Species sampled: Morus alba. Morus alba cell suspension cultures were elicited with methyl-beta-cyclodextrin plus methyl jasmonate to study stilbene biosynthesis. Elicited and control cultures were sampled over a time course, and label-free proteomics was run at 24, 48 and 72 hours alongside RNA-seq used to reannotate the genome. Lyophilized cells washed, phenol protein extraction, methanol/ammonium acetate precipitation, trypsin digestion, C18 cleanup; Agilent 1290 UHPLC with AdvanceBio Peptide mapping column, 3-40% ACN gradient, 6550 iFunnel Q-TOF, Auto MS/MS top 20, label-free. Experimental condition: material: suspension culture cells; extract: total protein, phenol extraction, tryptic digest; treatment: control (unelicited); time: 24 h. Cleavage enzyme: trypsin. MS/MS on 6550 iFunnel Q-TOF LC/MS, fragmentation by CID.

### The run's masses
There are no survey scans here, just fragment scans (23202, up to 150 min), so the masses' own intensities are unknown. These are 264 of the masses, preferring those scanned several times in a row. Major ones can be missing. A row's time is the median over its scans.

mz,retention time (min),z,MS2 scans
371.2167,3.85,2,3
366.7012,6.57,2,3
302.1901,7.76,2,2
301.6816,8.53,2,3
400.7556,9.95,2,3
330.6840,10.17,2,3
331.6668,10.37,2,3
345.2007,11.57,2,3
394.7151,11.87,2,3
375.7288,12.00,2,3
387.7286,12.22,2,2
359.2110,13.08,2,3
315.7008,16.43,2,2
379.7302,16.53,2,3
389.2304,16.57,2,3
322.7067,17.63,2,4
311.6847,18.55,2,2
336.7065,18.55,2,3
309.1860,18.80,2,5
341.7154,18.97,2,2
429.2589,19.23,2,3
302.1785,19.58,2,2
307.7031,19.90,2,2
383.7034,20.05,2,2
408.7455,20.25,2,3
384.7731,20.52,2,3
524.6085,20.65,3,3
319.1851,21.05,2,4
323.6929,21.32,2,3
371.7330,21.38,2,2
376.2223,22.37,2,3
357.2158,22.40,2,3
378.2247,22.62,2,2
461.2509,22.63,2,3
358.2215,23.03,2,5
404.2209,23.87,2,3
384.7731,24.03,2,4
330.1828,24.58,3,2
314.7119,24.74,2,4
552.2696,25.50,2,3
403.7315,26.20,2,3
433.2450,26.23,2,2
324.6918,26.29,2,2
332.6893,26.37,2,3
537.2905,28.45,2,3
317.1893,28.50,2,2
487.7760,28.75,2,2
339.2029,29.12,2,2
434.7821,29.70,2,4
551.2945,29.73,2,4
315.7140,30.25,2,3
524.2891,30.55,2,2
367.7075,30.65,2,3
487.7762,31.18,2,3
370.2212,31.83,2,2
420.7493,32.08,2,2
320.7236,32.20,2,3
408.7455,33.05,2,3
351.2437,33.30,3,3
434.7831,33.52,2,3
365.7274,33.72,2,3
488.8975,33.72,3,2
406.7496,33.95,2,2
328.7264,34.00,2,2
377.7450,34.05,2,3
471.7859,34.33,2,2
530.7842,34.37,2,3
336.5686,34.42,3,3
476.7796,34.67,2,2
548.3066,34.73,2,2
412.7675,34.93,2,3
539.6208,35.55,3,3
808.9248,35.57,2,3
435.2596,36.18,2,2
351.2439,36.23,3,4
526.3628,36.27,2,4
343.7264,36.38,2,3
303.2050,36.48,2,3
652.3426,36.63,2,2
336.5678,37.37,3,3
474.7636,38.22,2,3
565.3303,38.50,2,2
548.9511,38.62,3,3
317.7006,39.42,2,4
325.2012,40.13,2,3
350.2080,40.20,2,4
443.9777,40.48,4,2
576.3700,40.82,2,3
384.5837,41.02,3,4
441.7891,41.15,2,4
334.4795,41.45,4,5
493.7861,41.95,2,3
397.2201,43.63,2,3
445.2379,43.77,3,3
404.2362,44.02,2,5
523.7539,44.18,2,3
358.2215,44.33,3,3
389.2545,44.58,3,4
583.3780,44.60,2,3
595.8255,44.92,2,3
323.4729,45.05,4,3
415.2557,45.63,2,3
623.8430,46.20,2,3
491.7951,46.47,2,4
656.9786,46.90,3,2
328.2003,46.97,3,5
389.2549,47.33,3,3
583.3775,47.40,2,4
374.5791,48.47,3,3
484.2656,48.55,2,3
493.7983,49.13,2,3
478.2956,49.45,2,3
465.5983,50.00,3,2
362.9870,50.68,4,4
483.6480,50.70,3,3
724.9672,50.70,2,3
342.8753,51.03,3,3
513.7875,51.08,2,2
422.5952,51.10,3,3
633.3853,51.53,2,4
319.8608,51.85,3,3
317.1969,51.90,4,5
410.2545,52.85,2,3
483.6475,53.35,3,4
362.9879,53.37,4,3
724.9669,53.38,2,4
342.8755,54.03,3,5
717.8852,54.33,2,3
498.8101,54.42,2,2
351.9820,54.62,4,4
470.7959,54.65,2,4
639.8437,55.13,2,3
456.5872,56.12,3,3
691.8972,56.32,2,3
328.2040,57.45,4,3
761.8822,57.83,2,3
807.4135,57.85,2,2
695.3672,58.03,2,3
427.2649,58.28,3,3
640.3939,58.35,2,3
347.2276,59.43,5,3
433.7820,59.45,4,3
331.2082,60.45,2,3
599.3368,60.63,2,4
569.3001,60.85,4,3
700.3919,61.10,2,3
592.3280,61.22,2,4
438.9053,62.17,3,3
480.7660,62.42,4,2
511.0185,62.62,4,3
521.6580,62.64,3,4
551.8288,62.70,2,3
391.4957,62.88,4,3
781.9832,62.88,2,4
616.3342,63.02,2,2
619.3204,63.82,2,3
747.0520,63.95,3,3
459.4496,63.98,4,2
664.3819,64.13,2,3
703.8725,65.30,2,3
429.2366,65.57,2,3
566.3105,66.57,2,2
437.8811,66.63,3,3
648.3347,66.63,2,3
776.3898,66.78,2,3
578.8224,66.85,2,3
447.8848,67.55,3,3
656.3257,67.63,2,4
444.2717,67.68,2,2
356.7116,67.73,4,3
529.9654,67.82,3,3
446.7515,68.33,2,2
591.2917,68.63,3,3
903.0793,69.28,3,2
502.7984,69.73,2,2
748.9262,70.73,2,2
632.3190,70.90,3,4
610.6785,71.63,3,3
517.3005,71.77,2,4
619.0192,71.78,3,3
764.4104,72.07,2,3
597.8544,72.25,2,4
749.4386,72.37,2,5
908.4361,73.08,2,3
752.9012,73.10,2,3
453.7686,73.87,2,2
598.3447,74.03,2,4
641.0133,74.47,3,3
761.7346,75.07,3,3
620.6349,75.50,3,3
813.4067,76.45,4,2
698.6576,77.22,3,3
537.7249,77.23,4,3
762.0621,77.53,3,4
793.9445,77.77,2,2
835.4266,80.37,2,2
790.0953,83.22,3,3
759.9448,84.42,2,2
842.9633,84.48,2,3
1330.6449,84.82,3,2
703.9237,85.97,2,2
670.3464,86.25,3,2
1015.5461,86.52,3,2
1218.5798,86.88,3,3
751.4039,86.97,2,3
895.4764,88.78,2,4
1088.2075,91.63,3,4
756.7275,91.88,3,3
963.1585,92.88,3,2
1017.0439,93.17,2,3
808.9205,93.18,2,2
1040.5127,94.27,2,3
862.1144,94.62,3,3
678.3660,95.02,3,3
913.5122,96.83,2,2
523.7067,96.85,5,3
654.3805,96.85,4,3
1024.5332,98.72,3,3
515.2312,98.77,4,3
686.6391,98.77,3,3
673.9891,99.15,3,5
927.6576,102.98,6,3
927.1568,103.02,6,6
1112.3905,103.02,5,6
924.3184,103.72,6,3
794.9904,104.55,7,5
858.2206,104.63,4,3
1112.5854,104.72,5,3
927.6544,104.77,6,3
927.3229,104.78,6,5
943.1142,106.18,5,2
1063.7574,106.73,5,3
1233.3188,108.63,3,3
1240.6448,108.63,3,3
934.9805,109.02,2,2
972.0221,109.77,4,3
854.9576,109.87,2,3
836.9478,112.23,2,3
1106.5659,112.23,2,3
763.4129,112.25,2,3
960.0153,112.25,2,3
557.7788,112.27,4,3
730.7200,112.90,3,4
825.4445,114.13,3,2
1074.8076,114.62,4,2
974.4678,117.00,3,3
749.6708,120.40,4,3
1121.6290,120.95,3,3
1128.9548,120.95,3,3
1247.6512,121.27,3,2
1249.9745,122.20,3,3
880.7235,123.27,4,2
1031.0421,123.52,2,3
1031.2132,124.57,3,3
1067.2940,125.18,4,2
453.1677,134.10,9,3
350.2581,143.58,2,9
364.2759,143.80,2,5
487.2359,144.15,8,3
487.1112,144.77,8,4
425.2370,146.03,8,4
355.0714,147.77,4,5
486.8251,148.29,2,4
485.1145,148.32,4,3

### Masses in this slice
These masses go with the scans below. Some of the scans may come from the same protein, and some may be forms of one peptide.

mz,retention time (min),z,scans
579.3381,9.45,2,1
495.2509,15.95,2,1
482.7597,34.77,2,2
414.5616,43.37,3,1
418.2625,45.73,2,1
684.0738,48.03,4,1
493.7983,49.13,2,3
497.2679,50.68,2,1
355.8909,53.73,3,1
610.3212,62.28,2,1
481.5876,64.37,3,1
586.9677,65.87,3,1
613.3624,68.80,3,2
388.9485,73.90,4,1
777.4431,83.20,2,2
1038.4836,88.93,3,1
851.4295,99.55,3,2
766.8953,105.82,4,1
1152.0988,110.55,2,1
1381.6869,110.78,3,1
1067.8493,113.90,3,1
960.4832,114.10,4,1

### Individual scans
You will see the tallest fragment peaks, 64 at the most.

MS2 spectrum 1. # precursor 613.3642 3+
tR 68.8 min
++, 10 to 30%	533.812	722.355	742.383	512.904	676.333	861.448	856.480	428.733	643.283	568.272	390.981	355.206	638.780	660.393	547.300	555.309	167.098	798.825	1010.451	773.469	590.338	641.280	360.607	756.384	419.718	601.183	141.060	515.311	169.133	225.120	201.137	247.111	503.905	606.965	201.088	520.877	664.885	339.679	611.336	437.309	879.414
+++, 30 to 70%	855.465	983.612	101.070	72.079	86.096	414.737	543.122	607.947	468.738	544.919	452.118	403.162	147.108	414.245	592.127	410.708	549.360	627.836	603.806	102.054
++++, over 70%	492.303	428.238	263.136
Suggested sequence: RKAEQELPLILSAELK
Estimated confidence: very likely, 90%
From: VOC domain-containing protein (L484_015849, W9RDZ4, Morus notabilis)
Identified fragments:
547.300	y5
660.393	y6 +L
773.469	y7 +I
983.612	y9 +PL
492.303	y9^2+
742.383	b6
855.465	b7 +L
428.238	b7^2+
419.718	b7-17^2+
437.309	int LPLI
86.096	imm(L/I)
101.070	imm(Q)
102.054	imm(E)

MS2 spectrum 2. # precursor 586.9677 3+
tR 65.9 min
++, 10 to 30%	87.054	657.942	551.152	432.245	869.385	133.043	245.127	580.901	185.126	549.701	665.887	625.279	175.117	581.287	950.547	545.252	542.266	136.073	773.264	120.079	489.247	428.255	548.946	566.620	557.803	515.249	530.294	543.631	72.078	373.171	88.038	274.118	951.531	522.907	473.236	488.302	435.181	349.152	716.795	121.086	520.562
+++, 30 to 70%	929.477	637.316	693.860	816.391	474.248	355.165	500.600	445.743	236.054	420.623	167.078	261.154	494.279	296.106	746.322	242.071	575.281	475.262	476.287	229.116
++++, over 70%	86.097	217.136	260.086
Suggested sequence: DGSLLC(+57.02)YPVVETIHR
Estimated confidence: likely, 65%
From: phosphoribosylaminoimidazole carboxylase (L484_024548, W9RQT0, Morus notabilis), if the peptide is right
Identified fragments:
175.117	y1 +R
950.547	y8
637.316	y10^2+ +C(+57.02)Y
693.860	y11^2+ +L
500.600	y12^3+ +L
260.086	b3 +DGS
373.171	b4 +L
355.165	b4-18
88.038	a1
581.287	precursor-17^3+
72.078	imm(V)
86.097	imm(L/I)
133.043	imm(C(cam))
136.073	imm(Y)

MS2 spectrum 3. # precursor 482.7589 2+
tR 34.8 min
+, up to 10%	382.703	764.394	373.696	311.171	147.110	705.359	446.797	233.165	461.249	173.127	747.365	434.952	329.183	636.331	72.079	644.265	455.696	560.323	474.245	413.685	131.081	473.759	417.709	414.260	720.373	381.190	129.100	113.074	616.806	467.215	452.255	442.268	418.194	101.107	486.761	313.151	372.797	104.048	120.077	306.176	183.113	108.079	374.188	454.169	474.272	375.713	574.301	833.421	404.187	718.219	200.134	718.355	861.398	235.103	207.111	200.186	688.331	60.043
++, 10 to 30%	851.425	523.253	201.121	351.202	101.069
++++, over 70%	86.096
Suggested sequence: ISQLGDGFK
Estimated confidence: near certain, 99%
From: Protein usf (L484_011926, W9QIC5, Morus notabilis)
Identified fragments:
351.202	y3 +GFK
523.253	y5 +GD
636.331	y6 +L
764.394	y7 +Q
382.703	y7^2+
851.425	y8 +S
201.121	b2 +IS
329.183	b3 +Q
442.268	b4 +L
747.365	y7-17
373.696	y7-18^2+
374.188	y7-17^2+
833.421	y8-18
417.709	y8-17^2+
183.113	b2-18
311.171	b3-18
173.127	a2
473.759	precursor-18^2+
474.245	precursor-17^2+
60.043	imm(S)
86.096	imm(L/I)
101.107	imm(K)

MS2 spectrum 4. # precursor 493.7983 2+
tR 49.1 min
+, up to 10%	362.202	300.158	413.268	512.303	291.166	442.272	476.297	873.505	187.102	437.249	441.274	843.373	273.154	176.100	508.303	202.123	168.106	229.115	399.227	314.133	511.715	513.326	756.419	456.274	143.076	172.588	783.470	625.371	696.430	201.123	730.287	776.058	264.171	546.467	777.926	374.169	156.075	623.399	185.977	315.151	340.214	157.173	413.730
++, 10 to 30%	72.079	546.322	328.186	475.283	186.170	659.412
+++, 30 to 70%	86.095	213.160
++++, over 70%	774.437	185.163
Suggested sequence: LVDLALASGK
Estimated confidence: near certain, 99%
From: 2,3-bisphosphoglycerate-independent phosphoglycerate mutase (L484_022764, W9SCE4, Morus notabilis)
Identified fragments:
291.166	y3 +SGK
362.202	y4 +A
475.283	y5 +L
546.322	y6 +A
659.412	y7 +L
774.437	y8 +D
873.505	y9 +V
437.249	y9^2+
213.160	b2 +LV
328.186	b3 +D
441.274	b4 +L
512.303	b5 +A
696.430	b7 +LA
783.470	b8 +S
273.154	y3-18
756.419	y8-18
185.163	a2
300.158	int DLA
399.227	int VDLA
72.079	imm(V)
86.095	imm(L/I)

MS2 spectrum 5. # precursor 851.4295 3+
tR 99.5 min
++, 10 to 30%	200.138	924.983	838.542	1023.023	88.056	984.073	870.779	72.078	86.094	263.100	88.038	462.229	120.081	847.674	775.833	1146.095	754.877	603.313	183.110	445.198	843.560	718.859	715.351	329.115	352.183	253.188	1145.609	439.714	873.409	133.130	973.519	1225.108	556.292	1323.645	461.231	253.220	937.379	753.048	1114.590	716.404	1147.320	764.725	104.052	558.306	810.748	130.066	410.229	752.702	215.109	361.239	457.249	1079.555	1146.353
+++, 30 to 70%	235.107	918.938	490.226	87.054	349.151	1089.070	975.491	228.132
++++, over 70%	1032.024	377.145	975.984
Suggested sequence: DFNILLDDVAITHLSYSPEFSR
Estimated confidence: very likely, 90%
From: Prohibitin (L484_017655, W9S8G3, Morus notabilis)
Identified fragments:
1323.645	y11
718.859	y12^2+ +I
918.938	y16^2+
975.491	y17^2+ +L
1032.024	y18^2+ +L
1145.609	y20^2+ +NI
263.100	b2 +DF
377.145	b3 +N
490.226	b4 +I
603.313	b5 +L
716.404	b6 +L
1023.023	y18-18^2+
1079.555	y19-18^2+
88.038	a1
235.107	a2
349.151	a3
200.138	int NI-28
228.132	int NI
72.078	imm(V)
86.094	imm(L/I)
87.054	imm(N)
120.081	imm(F)
975.984	y17^2+ isotope

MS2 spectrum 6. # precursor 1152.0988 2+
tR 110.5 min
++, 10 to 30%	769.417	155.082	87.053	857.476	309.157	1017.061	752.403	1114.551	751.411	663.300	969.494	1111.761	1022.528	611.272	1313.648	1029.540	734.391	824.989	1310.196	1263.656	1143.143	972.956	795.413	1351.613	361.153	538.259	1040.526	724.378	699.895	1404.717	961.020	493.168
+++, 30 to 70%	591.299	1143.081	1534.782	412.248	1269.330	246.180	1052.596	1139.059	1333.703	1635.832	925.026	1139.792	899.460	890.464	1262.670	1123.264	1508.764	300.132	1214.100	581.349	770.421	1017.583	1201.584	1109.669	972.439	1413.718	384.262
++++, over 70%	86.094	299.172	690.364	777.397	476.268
Suggested sequence: INAINAATEAAC(+57.02)LVLSVDETVK as its M+1 isotope
Estimated confidence: very likely, 85%
From: T-complex protein 1 subunit eta (L484_018697, W9S7B2, Morus notabilis)
Identified fragments:
246.180	y2 +VK
476.268	y4 +ET
591.299	y5 +D
690.364	y6 +V
777.397	y7 +S
1262.670	y11
1333.703	y12 +A
1404.717	y13 +A
299.172	b3 +INA
412.248	b4 +I
769.417	b8
969.494	b10 +EA
1040.526	b11 +A
1313.648	b13 +C(+57.02)L
1029.540	y20-17^2+
751.411	b8-18
752.403	b8-17
1022.528	b11-18
1508.764	b15-17
1143.081	precursor-17^2+
86.094	imm(L/I)
770.421	b8 isotope

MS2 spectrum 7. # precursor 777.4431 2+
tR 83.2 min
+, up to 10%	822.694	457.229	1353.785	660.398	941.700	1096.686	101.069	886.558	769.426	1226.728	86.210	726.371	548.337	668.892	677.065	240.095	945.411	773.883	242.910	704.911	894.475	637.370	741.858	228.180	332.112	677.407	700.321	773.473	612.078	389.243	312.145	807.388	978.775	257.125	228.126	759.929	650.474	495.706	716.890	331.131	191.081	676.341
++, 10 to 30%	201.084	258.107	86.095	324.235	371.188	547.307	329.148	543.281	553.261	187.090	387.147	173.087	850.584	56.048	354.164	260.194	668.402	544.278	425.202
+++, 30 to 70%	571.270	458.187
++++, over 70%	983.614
Compared with scan 1, the neutral mass is about 284.20 Da lighter. The peaks in common include scan 1's y5, y6, y7 and y9. Moved by the same mass: that scan's b6 to 458.187 (b4 here), b7 to 571.270 (b5 here).
Suggested sequence: AEQELPLILSAELK
Estimated confidence: near certain, 99%
From: VOC domain-containing protein (L484_015849, W9RDZ4, Morus notabilis)
Identified fragments:
260.194	y2 +LK
389.243	y3 +E
547.307	y5 +SA
660.398	y6 +L
773.473	y7 +I
886.558	y8 +L
983.614	y9 +P
1096.686	y10 +L
1353.785	y12 +QE
677.407	y12^2+
201.084	b2 +AE
329.148	b3 +Q
458.187	b4 +E
571.270	b5 +L
894.475	b8 +PLI
668.402	y12-18^2+
668.892	y12-17^2+
553.261	b5-18
258.107	int EQ
387.147	int EQE
86.095	imm(L/I)
101.069	imm(Q)

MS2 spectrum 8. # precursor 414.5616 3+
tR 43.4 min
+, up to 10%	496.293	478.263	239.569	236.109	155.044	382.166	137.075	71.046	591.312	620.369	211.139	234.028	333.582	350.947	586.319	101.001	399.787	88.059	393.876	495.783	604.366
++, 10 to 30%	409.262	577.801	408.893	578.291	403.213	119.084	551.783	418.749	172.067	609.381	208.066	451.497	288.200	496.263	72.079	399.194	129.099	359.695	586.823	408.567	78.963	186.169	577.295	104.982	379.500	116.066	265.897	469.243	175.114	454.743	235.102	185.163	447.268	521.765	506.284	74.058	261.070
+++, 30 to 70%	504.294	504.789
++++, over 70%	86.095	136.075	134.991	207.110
Suggested sequence: AYNGNLIAHLR
Estimated confidence: very likely, 95%
From: glucan endo-1,3-beta-D-glucosidase (L484_027431, W9SMB5, Morus notabilis)
Identified fragments:
288.200	y2 +LR
496.293	y4 +AH
609.381	y5 +I
447.268	y8^2+ +GNL
504.294	y9^2+ +N
495.783	y9-17^2+
207.110	a2
408.567	precursor-18^3+
408.893	precursor-17^3+
86.095	imm(L/I)
136.075	imm(Y)

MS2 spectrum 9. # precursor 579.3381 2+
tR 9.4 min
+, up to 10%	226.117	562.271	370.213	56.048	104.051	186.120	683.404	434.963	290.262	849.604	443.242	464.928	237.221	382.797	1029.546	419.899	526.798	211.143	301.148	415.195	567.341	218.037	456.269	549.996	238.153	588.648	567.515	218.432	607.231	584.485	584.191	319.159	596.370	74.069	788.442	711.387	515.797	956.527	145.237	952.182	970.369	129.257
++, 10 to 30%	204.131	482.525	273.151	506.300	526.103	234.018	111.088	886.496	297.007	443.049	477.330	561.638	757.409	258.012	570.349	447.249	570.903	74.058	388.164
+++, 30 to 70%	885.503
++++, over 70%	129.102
Suggested sequence: SGKPLLDKDGK
Estimated confidence: very likely, 90%
From: 2,3-bisphosphoglycerate-independent phosphoglycerate mutase (L484_022764, W9SCE4, Morus notabilis)
Identified fragments:
204.131	y2 +GK
319.159	y3 +D
447.249	y4 +K
562.271	y5 +D
788.442	y7 +LL
885.503	y8 +P
273.151	b3 +SGK
370.213	b4 +P
596.370	b6 +LL
711.387	b7 +D
129.102	y1-18
186.120	y2-18
301.148	y3-18
526.798	y10-18^2+
683.404	a7

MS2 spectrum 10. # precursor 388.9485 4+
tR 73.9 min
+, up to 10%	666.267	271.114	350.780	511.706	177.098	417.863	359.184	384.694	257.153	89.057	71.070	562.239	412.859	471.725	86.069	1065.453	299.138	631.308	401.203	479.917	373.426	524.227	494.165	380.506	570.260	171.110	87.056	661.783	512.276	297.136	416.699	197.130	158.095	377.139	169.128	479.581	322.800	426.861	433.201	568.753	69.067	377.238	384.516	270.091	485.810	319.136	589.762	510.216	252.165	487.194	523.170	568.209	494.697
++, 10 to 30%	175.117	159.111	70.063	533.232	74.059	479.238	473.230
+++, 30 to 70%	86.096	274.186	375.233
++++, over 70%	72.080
Suggested sequence: GLC(+57.02)IDIYDDLISR
Estimated confidence: very likely, 90%
From: Uncharacterized protein (L484_019948, W9RJL4, Morus notabilis)
Identified fragments:
175.117	y1 +R
375.233	y3 +IS
171.110	b2 +GL
1065.453	b9
158.095	y1-17
384.694	precursor-17^4+
86.096	imm(L/I)

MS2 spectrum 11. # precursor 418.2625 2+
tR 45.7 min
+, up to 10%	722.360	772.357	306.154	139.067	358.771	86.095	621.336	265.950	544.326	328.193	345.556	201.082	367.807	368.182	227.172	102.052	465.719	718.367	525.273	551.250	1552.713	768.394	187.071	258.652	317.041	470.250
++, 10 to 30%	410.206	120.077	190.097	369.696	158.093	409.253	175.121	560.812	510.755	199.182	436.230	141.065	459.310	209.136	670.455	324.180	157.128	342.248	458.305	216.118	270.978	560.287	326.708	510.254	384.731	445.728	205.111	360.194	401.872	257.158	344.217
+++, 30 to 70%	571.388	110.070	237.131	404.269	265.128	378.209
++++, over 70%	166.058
Suggested sequence: (+27.99)-HVLLAVR
Estimated confidence: very likely, 90%
From: Histone H2A (L484_010832, W9SJX9, Morus notabilis)
Identified fragments:
175.121	y1 +R
458.305	y4 +LAV
571.388	y5 +L
670.455	y6 +V
166.058	b1 +(+27.99)-H
265.128	b2 +V
378.209	b3 +L
158.093	y1-17
257.158	y2-17
328.193	y3-17
360.194	b3-18
544.326	b5-18
237.131	a2
409.253	precursor-18^2+
227.172	int LL
86.095	imm(L/I)
110.070	imm(H)

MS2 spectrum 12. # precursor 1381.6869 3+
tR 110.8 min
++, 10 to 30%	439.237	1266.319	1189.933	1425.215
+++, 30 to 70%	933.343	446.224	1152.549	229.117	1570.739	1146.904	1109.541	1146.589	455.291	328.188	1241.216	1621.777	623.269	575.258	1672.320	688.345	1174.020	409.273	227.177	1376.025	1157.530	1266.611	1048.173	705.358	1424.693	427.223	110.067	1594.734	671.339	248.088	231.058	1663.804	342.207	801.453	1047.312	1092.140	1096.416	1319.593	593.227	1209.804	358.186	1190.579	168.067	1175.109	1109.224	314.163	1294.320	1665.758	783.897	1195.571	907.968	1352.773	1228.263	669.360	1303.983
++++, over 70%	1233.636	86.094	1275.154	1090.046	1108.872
Suggested sequence: FRSDVPQGGLANVAATVMNLHGLEAPSN(+0.98)YETTLIEVVDN
Estimated confidence: very likely, 85%
From: 2,3-bisphosphoglycerate-independent phosphoglycerate mutase (L484_022764, W9SCE4, Morus notabilis)
Identified fragments:
248.088	y2 +DN
446.224	y4 +VV
575.258	y5 +E
688.345	y6 +I
1594.734	y14
1665.758	y15 +A
671.339	b13^2+
907.968	b18^2+
1090.046	b21^2+ +NLH
1175.109	b23^2+ +GL
1275.154	b25^2+ +EA
1424.693	b28^2+ +PSN(+0.98)
1570.739	b30^2+ +YE
231.058	y2-17
783.897	b16-18^2+
1109.541	b22-18^2+
1266.611	b25-17^2+
1376.025	precursor-17^3+
86.094	imm(L/I)
110.067	imm(H)

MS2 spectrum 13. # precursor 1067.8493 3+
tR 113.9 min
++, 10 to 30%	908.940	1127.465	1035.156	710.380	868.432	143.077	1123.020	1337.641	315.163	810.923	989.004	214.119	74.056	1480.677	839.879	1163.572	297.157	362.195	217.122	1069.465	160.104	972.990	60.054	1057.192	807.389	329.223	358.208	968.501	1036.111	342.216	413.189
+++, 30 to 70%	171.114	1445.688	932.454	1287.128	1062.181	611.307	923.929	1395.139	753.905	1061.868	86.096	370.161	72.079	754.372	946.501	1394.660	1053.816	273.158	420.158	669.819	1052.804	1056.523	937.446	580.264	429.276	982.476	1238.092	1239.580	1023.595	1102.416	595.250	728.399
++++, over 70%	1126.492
Suggested sequence: VAAATGGTVQTSVNNIIDEVLGTC(+57.02)EVFEER with a sodium ion in place of a proton (+21.982 Da); the site is not settled
Estimated confidence: toss-up, 40%
From: T-complex protein 1 subunit eta (L484_018697, W9S7B2, Morus notabilis), if the peptide is right
Identified fragments:
580.264	y4
1069.465	y8
1126.492	y9 +G
1239.580	y10 +L
669.819	y11^2+ +V
1123.020	y19^2+
1287.128	y22^2+ +VQT
1337.641	y23^2+ +T
1394.660	y25^2+ +GG
1480.677	y27^2+ +AT
171.114	b2 +VA
728.399	b9
611.307	b8-18
710.380	b9-18
1062.181	precursor-17^3+
214.119	int AAA
72.079	imm(V)
86.096	imm(L/I)

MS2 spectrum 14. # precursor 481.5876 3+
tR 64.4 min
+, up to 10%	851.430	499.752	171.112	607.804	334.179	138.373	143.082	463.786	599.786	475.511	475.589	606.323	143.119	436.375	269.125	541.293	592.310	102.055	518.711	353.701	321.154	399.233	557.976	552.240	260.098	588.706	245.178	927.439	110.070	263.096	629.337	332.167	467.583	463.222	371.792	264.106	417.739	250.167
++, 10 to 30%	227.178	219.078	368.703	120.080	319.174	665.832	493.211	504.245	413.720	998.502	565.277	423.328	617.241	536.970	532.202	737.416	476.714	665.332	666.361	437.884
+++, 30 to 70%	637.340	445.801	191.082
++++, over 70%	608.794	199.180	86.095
Suggested sequence: ILSMFDVPHEVR
Estimated confidence: near certain, 99%
From: phosphoribosylaminoimidazole carboxylase (L484_024548, W9RQT0, Morus notabilis)
Identified fragments:
637.340	y5
319.174	y5^2+
368.703	y6^2+ +V
851.430	y7 +D
998.502	y8 +F
499.752	y8^2+
565.277	y9^2+ +M
608.794	y10^2+ +S
665.332	y11^2+ +L
227.178	b2 +IL
592.310	b5 +SMF
599.786	y10-18^2+
199.180	a2
475.589	precursor-18^3+
219.078	int SM
493.211	int MFDV
86.095	imm(L/I)
102.055	imm(E)
110.070	imm(H)
120.080	imm(F)
665.832	y11^2+ isotope

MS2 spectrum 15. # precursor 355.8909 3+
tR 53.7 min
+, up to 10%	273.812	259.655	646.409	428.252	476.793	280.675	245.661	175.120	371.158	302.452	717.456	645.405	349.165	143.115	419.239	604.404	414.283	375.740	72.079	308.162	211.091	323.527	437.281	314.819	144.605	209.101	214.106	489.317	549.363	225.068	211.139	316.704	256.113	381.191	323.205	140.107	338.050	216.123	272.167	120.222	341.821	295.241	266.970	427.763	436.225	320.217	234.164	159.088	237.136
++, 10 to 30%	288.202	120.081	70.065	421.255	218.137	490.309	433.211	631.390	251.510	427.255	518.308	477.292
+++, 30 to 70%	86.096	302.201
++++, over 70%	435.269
Suggested sequence: unassigned

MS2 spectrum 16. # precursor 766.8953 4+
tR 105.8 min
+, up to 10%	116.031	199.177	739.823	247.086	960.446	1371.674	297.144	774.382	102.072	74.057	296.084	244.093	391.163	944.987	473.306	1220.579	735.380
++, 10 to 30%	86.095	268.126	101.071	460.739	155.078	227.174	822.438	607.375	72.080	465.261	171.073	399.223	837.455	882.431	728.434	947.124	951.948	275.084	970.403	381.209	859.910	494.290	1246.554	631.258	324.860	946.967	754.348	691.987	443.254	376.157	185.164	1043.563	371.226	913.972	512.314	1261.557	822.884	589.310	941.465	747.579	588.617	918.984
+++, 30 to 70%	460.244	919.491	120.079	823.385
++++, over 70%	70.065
Suggested sequence: LLPTSIPYDFNIHIMDFQPGEYLNVK
Estimated confidence: toss-up, 60%
From: Cupin type-2 domain-containing protein (L484_023398, W9SG45, Morus notabilis), if the peptide is right
Identified fragments:
473.306	y4
822.438	y7 +GEY
919.491	y8 +P
460.244	y8^2+
1220.579	y20^2+
227.174	b2 +LL
512.314	b5 +PTS
589.310	y10-17^2+
494.290	b5-18
607.375	b6-18
199.177	a2
391.163	int DFQ
399.223	int LPTS
70.065	imm(P)
72.080	imm(V)
86.095	imm(L/I)
101.071	imm(Q)
120.079	imm(F)

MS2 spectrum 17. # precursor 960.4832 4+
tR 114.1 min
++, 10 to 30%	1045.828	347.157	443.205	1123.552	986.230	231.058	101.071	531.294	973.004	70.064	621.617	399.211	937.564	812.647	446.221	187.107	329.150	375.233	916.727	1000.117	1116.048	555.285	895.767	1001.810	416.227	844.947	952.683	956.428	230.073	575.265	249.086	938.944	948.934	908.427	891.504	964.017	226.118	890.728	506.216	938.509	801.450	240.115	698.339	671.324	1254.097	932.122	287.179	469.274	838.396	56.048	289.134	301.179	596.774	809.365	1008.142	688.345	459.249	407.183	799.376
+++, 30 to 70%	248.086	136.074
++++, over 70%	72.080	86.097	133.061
Compared with scan 12, the neutral mass is about 304.14 Da lighter. Shared peaks include scan 12's y2, y4, y5 and y6.
Suggested sequence: SDVPQGGLANVAATVMNLHGLEAPSNYETTLIEVVDN
Estimated confidence: toss-up, 60%
From: 2,3-bisphosphoglycerate-independent phosphoglycerate mutase (L484_022764, W9SCE4, Morus notabilis), if the peptide is right
Identified fragments:
133.061	y1 +N
248.086	y2 +D
347.157	y3 +V
446.221	y4 +V
575.265	y5 +E
688.345	y6 +I
801.450	y7 +L
1123.552	b23^2+
230.073	y2-18
231.058	y2-17
329.150	y3-18
671.324	y6-17
226.118	int PQ
70.064	imm(P)
72.080	imm(V)
86.097	imm(L/I)
101.071	imm(Q)
136.074	imm(Y)

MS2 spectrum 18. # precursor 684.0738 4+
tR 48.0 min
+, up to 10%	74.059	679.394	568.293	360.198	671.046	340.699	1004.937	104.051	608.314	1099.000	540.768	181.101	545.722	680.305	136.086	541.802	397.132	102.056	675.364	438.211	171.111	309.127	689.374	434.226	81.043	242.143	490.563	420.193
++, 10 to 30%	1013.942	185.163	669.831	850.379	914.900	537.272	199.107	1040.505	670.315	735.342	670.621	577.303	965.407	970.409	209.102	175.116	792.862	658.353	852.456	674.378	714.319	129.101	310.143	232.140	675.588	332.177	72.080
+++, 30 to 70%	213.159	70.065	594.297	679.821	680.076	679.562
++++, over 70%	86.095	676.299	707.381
Suggested sequence: AHGTAVGLPTEDDMGNSEVGHNALGAGR
Estimated confidence: near certain, 99%
From: 2,3-bisphosphoglycerate-independent phosphoglycerate mutase (L484_022764, W9SCE4, Morus notabilis)
Identified fragments:
175.116	y1 +R
232.140	y2 +G
360.198	y4 +GA
658.353	y7 +NAL
852.456	y9 +GH
669.831	y14^2+
735.342	y15^2+ +M
490.563	y15^3+
792.862	y16^2+ +D
850.379	y17^2+ +D
914.900	y18^2+ +E
965.407	y19^2+ +T
1013.942	y20^2+ +P
676.299	y20^3+
1099.000	y22^2+ +GL
209.102	b2 +AH
438.211	b5 +GTA
537.272	b6 +V
594.297	b7 +G
707.381	b8 +L
1004.937	y20-18^2+
420.193	b5-18
689.374	b8-18
679.562	precursor-18^4+
679.821	precursor-17^4+
171.111	int AV
199.107	int PT
309.127	int GHN
70.065	imm(P)
72.080	imm(V)
74.059	imm(T)
86.095	imm(L/I)
102.056	imm(E)
104.051	imm(M)
680.076	precursor-17^4+ isotope

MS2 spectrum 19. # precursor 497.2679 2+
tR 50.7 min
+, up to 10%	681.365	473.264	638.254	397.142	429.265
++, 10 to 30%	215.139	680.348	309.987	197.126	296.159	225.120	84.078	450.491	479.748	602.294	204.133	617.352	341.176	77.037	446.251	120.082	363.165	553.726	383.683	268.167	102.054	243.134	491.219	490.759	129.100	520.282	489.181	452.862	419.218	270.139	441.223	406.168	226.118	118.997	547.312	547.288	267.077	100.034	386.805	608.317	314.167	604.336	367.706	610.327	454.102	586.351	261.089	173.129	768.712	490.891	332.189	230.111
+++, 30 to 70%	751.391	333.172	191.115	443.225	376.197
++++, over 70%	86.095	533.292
Suggested sequence: ELAFSIEGK
Estimated confidence: near certain, 99%
From: T-complex protein 1 subunit eta (L484_018697, W9S7B2, Morus notabilis)
Identified fragments:
204.133	y2 +GK
333.172	y3 +E
446.251	y4 +I
533.292	y5 +S
680.348	y6 +F
751.391	y7 +A
376.197	y7^2+
243.134	b2 +EL
314.167	b3 +A
129.100	y1-18
225.120	b2-18
296.159	b3-18
443.225	b4-18
102.054	a1
215.139	a2
86.095	imm(L/I)
120.082	imm(F)

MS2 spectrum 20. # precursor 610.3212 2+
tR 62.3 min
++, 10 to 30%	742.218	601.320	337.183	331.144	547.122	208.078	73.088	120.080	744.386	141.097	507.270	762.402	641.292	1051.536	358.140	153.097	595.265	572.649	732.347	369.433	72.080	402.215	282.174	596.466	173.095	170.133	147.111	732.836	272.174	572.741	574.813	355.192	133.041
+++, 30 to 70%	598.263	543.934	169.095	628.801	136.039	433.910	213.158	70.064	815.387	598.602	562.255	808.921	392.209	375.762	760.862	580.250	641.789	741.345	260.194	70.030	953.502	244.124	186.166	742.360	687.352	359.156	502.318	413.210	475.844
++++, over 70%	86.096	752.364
Suggested sequence: APVSLPMETFK
Estimated confidence: near certain, 98%
From: aminobutyraldehyde dehydrogenase (L484_004750, W9SJU7, Morus notabilis)
Identified fragments:
147.111	y1 +K
752.364	y6
1051.536	y9 +VSL
169.095	b2 +AP
355.192	b4 +VS
337.183	b4-18
601.320	precursor-18^2+
358.140	int PME
70.064	imm(P)
72.080	imm(V)
86.096	imm(L/I)
120.080	imm(F)

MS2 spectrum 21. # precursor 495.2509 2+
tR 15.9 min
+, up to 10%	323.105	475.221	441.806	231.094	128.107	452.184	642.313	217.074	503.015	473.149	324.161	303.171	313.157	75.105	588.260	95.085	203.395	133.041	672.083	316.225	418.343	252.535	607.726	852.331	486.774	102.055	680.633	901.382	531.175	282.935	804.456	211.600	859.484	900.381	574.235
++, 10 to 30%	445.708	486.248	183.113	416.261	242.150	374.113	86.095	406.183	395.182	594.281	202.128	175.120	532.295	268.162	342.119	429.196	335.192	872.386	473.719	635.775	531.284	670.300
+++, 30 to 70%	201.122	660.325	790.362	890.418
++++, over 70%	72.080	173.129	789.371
Suggested sequence: VTEEDLQR
Estimated confidence: near certain, 99%
From: T-complex protein 1 subunit eta (L484_018697, W9S7B2, Morus notabilis)
Identified fragments:
175.120	y1 +R
416.261	y3 +LQ
531.284	y4 +D
660.325	y5 +E
789.371	y6 +E
890.418	y7 +T
445.708	y7^2+
201.122	b2 +VT
574.235	b5 +EED
642.313	y5-18
183.113	b2-18
173.129	a2
486.248	precursor-18^2+
242.150	int LQ
72.080	imm(V)
86.095	imm(L/I)
102.055	imm(E)

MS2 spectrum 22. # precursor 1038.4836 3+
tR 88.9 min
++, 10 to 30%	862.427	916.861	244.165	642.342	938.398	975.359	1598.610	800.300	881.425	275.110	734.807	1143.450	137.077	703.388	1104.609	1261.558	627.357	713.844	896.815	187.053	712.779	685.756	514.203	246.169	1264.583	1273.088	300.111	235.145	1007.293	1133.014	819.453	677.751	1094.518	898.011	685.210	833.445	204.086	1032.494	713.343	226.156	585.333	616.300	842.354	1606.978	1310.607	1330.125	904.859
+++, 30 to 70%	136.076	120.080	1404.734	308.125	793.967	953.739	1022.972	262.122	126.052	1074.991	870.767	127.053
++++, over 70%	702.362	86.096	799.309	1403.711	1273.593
Suggested sequence: SGYFNPEMEEYVEIPSDTGITFNVQPK + a sodium ion in place of a proton (+21.982 Da) (site open)
Estimated confidence: toss-up, 40%
From: 2,3-bisphosphoglycerate-independent phosphoglycerate mutase (L484_022764, W9SCE4, Morus notabilis), if the peptide is right
Identified fragments:
244.165	y2 +PK
585.333	y5 +NVQ
833.445	y7 +TF
1104.609	y10 +TGI
1403.711	y13 +PSD
702.362	y13^2+
1094.518	y19^2+
1273.088	y22^2+ +PEM
1330.125	y23^2+ +N
308.125	b3 +SGY
226.156	y2-18
1264.583	y22-17^2+
86.096	imm(L/I)
120.080	imm(F)
136.076	imm(Y)

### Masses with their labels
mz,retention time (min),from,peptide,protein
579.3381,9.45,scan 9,SGKPLLDKDGK,"2,3-bisphosphoglycerate-independent phosphoglycerate mutase (W9SCE4)"
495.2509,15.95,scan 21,VTEEDLQR,T-complex protein 1 subunit eta (W9S7B2)
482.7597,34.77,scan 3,ISQLGDGFK,Protein usf (W9QIC5)
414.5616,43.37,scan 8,AYNGNLIAHLR,"glucan endo-1,3-beta-D-glucosidase (W9SMB5)"
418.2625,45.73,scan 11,(+27.99)-HVLLAVR,Histone H2A (W9SJX9)
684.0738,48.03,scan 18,AHGTAVGLPTEDDMGNSEVGHNALGAGR,"2,3-bisphosphoglycerate-independent phosphoglycerate mutase (W9SCE4)"
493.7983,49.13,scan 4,LVDLALASGK,"2,3-bisphosphoglycerate-independent phosphoglycerate mutase (W9SCE4)"
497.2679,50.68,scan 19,ELAFSIEGK,T-complex protein 1 subunit eta (W9S7B2)
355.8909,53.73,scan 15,unknown,-
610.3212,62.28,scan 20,APVSLPMETFK,aminobutyraldehyde dehydrogenase (W9SJU7)
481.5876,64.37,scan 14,ILSMFDVPHEVR,phosphoribosylaminoimidazole carboxylase (W9RQT0)
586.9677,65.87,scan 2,DGSLLC(+57.02)YPVVETIHR (uncertain),"phosphoribosylaminoimidazole carboxylase (W9RQT0), if the peptide is right"
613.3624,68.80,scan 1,RKAEQELPLILSAELK,VOC domain-containing protein (W9RDZ4)
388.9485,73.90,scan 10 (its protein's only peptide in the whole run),GLC(+57.02)IDIYDDLISR,Uncharacterized protein (W9RJL4) (rests on one peptide)
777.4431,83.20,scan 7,AEQELPLILSAELK,VOC domain-containing protein (W9RDZ4)
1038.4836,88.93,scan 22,"SGYFNPEMEEYVEIPSDTGITFNVQPK, carrying a sodium ion in place of a proton (+21.982 Da) at an undetermined site (only a guess)","2,3-bisphosphoglycerate-independent phosphoglycerate mutase (W9SCE4), if the peptide is right"
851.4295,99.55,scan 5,DFNILLDDVAITHLSYSPEFSR,Prohibitin (W9S8G3)
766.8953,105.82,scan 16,LLPTSIPYDFNIHIMDFQPGEYLNVK (uncertain),"Cupin type-2 domain-containing protein (W9SG45), if the peptide is right"
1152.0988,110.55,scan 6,INAINAATEAAC(+57.02)LVLSVDETVK as its M+1 isotope,T-complex protein 1 subunit eta (W9S7B2)
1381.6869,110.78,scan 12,FRSDVPQGGLANVAATVMNLHGLEAPSN(+0.98)YETTLIEVVDN,"2,3-bisphosphoglycerate-independent phosphoglycerate mutase (W9SCE4)"
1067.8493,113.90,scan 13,VAAATGGTVQTSVNNIIDEVLGTC(+57.02)EVFEER with a sodium ion in place of a proton (+21.982 Da) (unlocalised) (only a guess),"T-complex protein 1 subunit eta (W9S7B2), if the peptide is right"
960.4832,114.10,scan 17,SDVPQGGLANVAATVMNLHGLEAPSNYETTLIEVVDN (uncertain),"2,3-bisphosphoglycerate-independent phosphoglycerate mutase (W9SCE4), if the peptide is right"

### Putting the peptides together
- Scans 1 and 7: 2 peptides of VOC domain-containing protein (L484_015849, W9RDZ4, Morus notabilis). These scans cover residues 58-73 of its 164 residues.
- Scans 4, 9, 12 and 18: 4 peptides of 2,3-bisphosphoglycerate-independent phosphoglycerate mutase (L484_022764, W9SCE4, Morus notabilis). These scans cover residues 65-92, 100-109, 484-494 and 521-559 of its 559 residues. Scans 17 and 22 may belong here too.
- Scans 6, 19 and 21: 3 peptides of T-complex protein 1 subunit eta (L484_018697, W9S7B2, Morus notabilis). These scans cover residues 190-198, 391-398 and 580-601 of its 636 residues. Scan 13 may belong here too.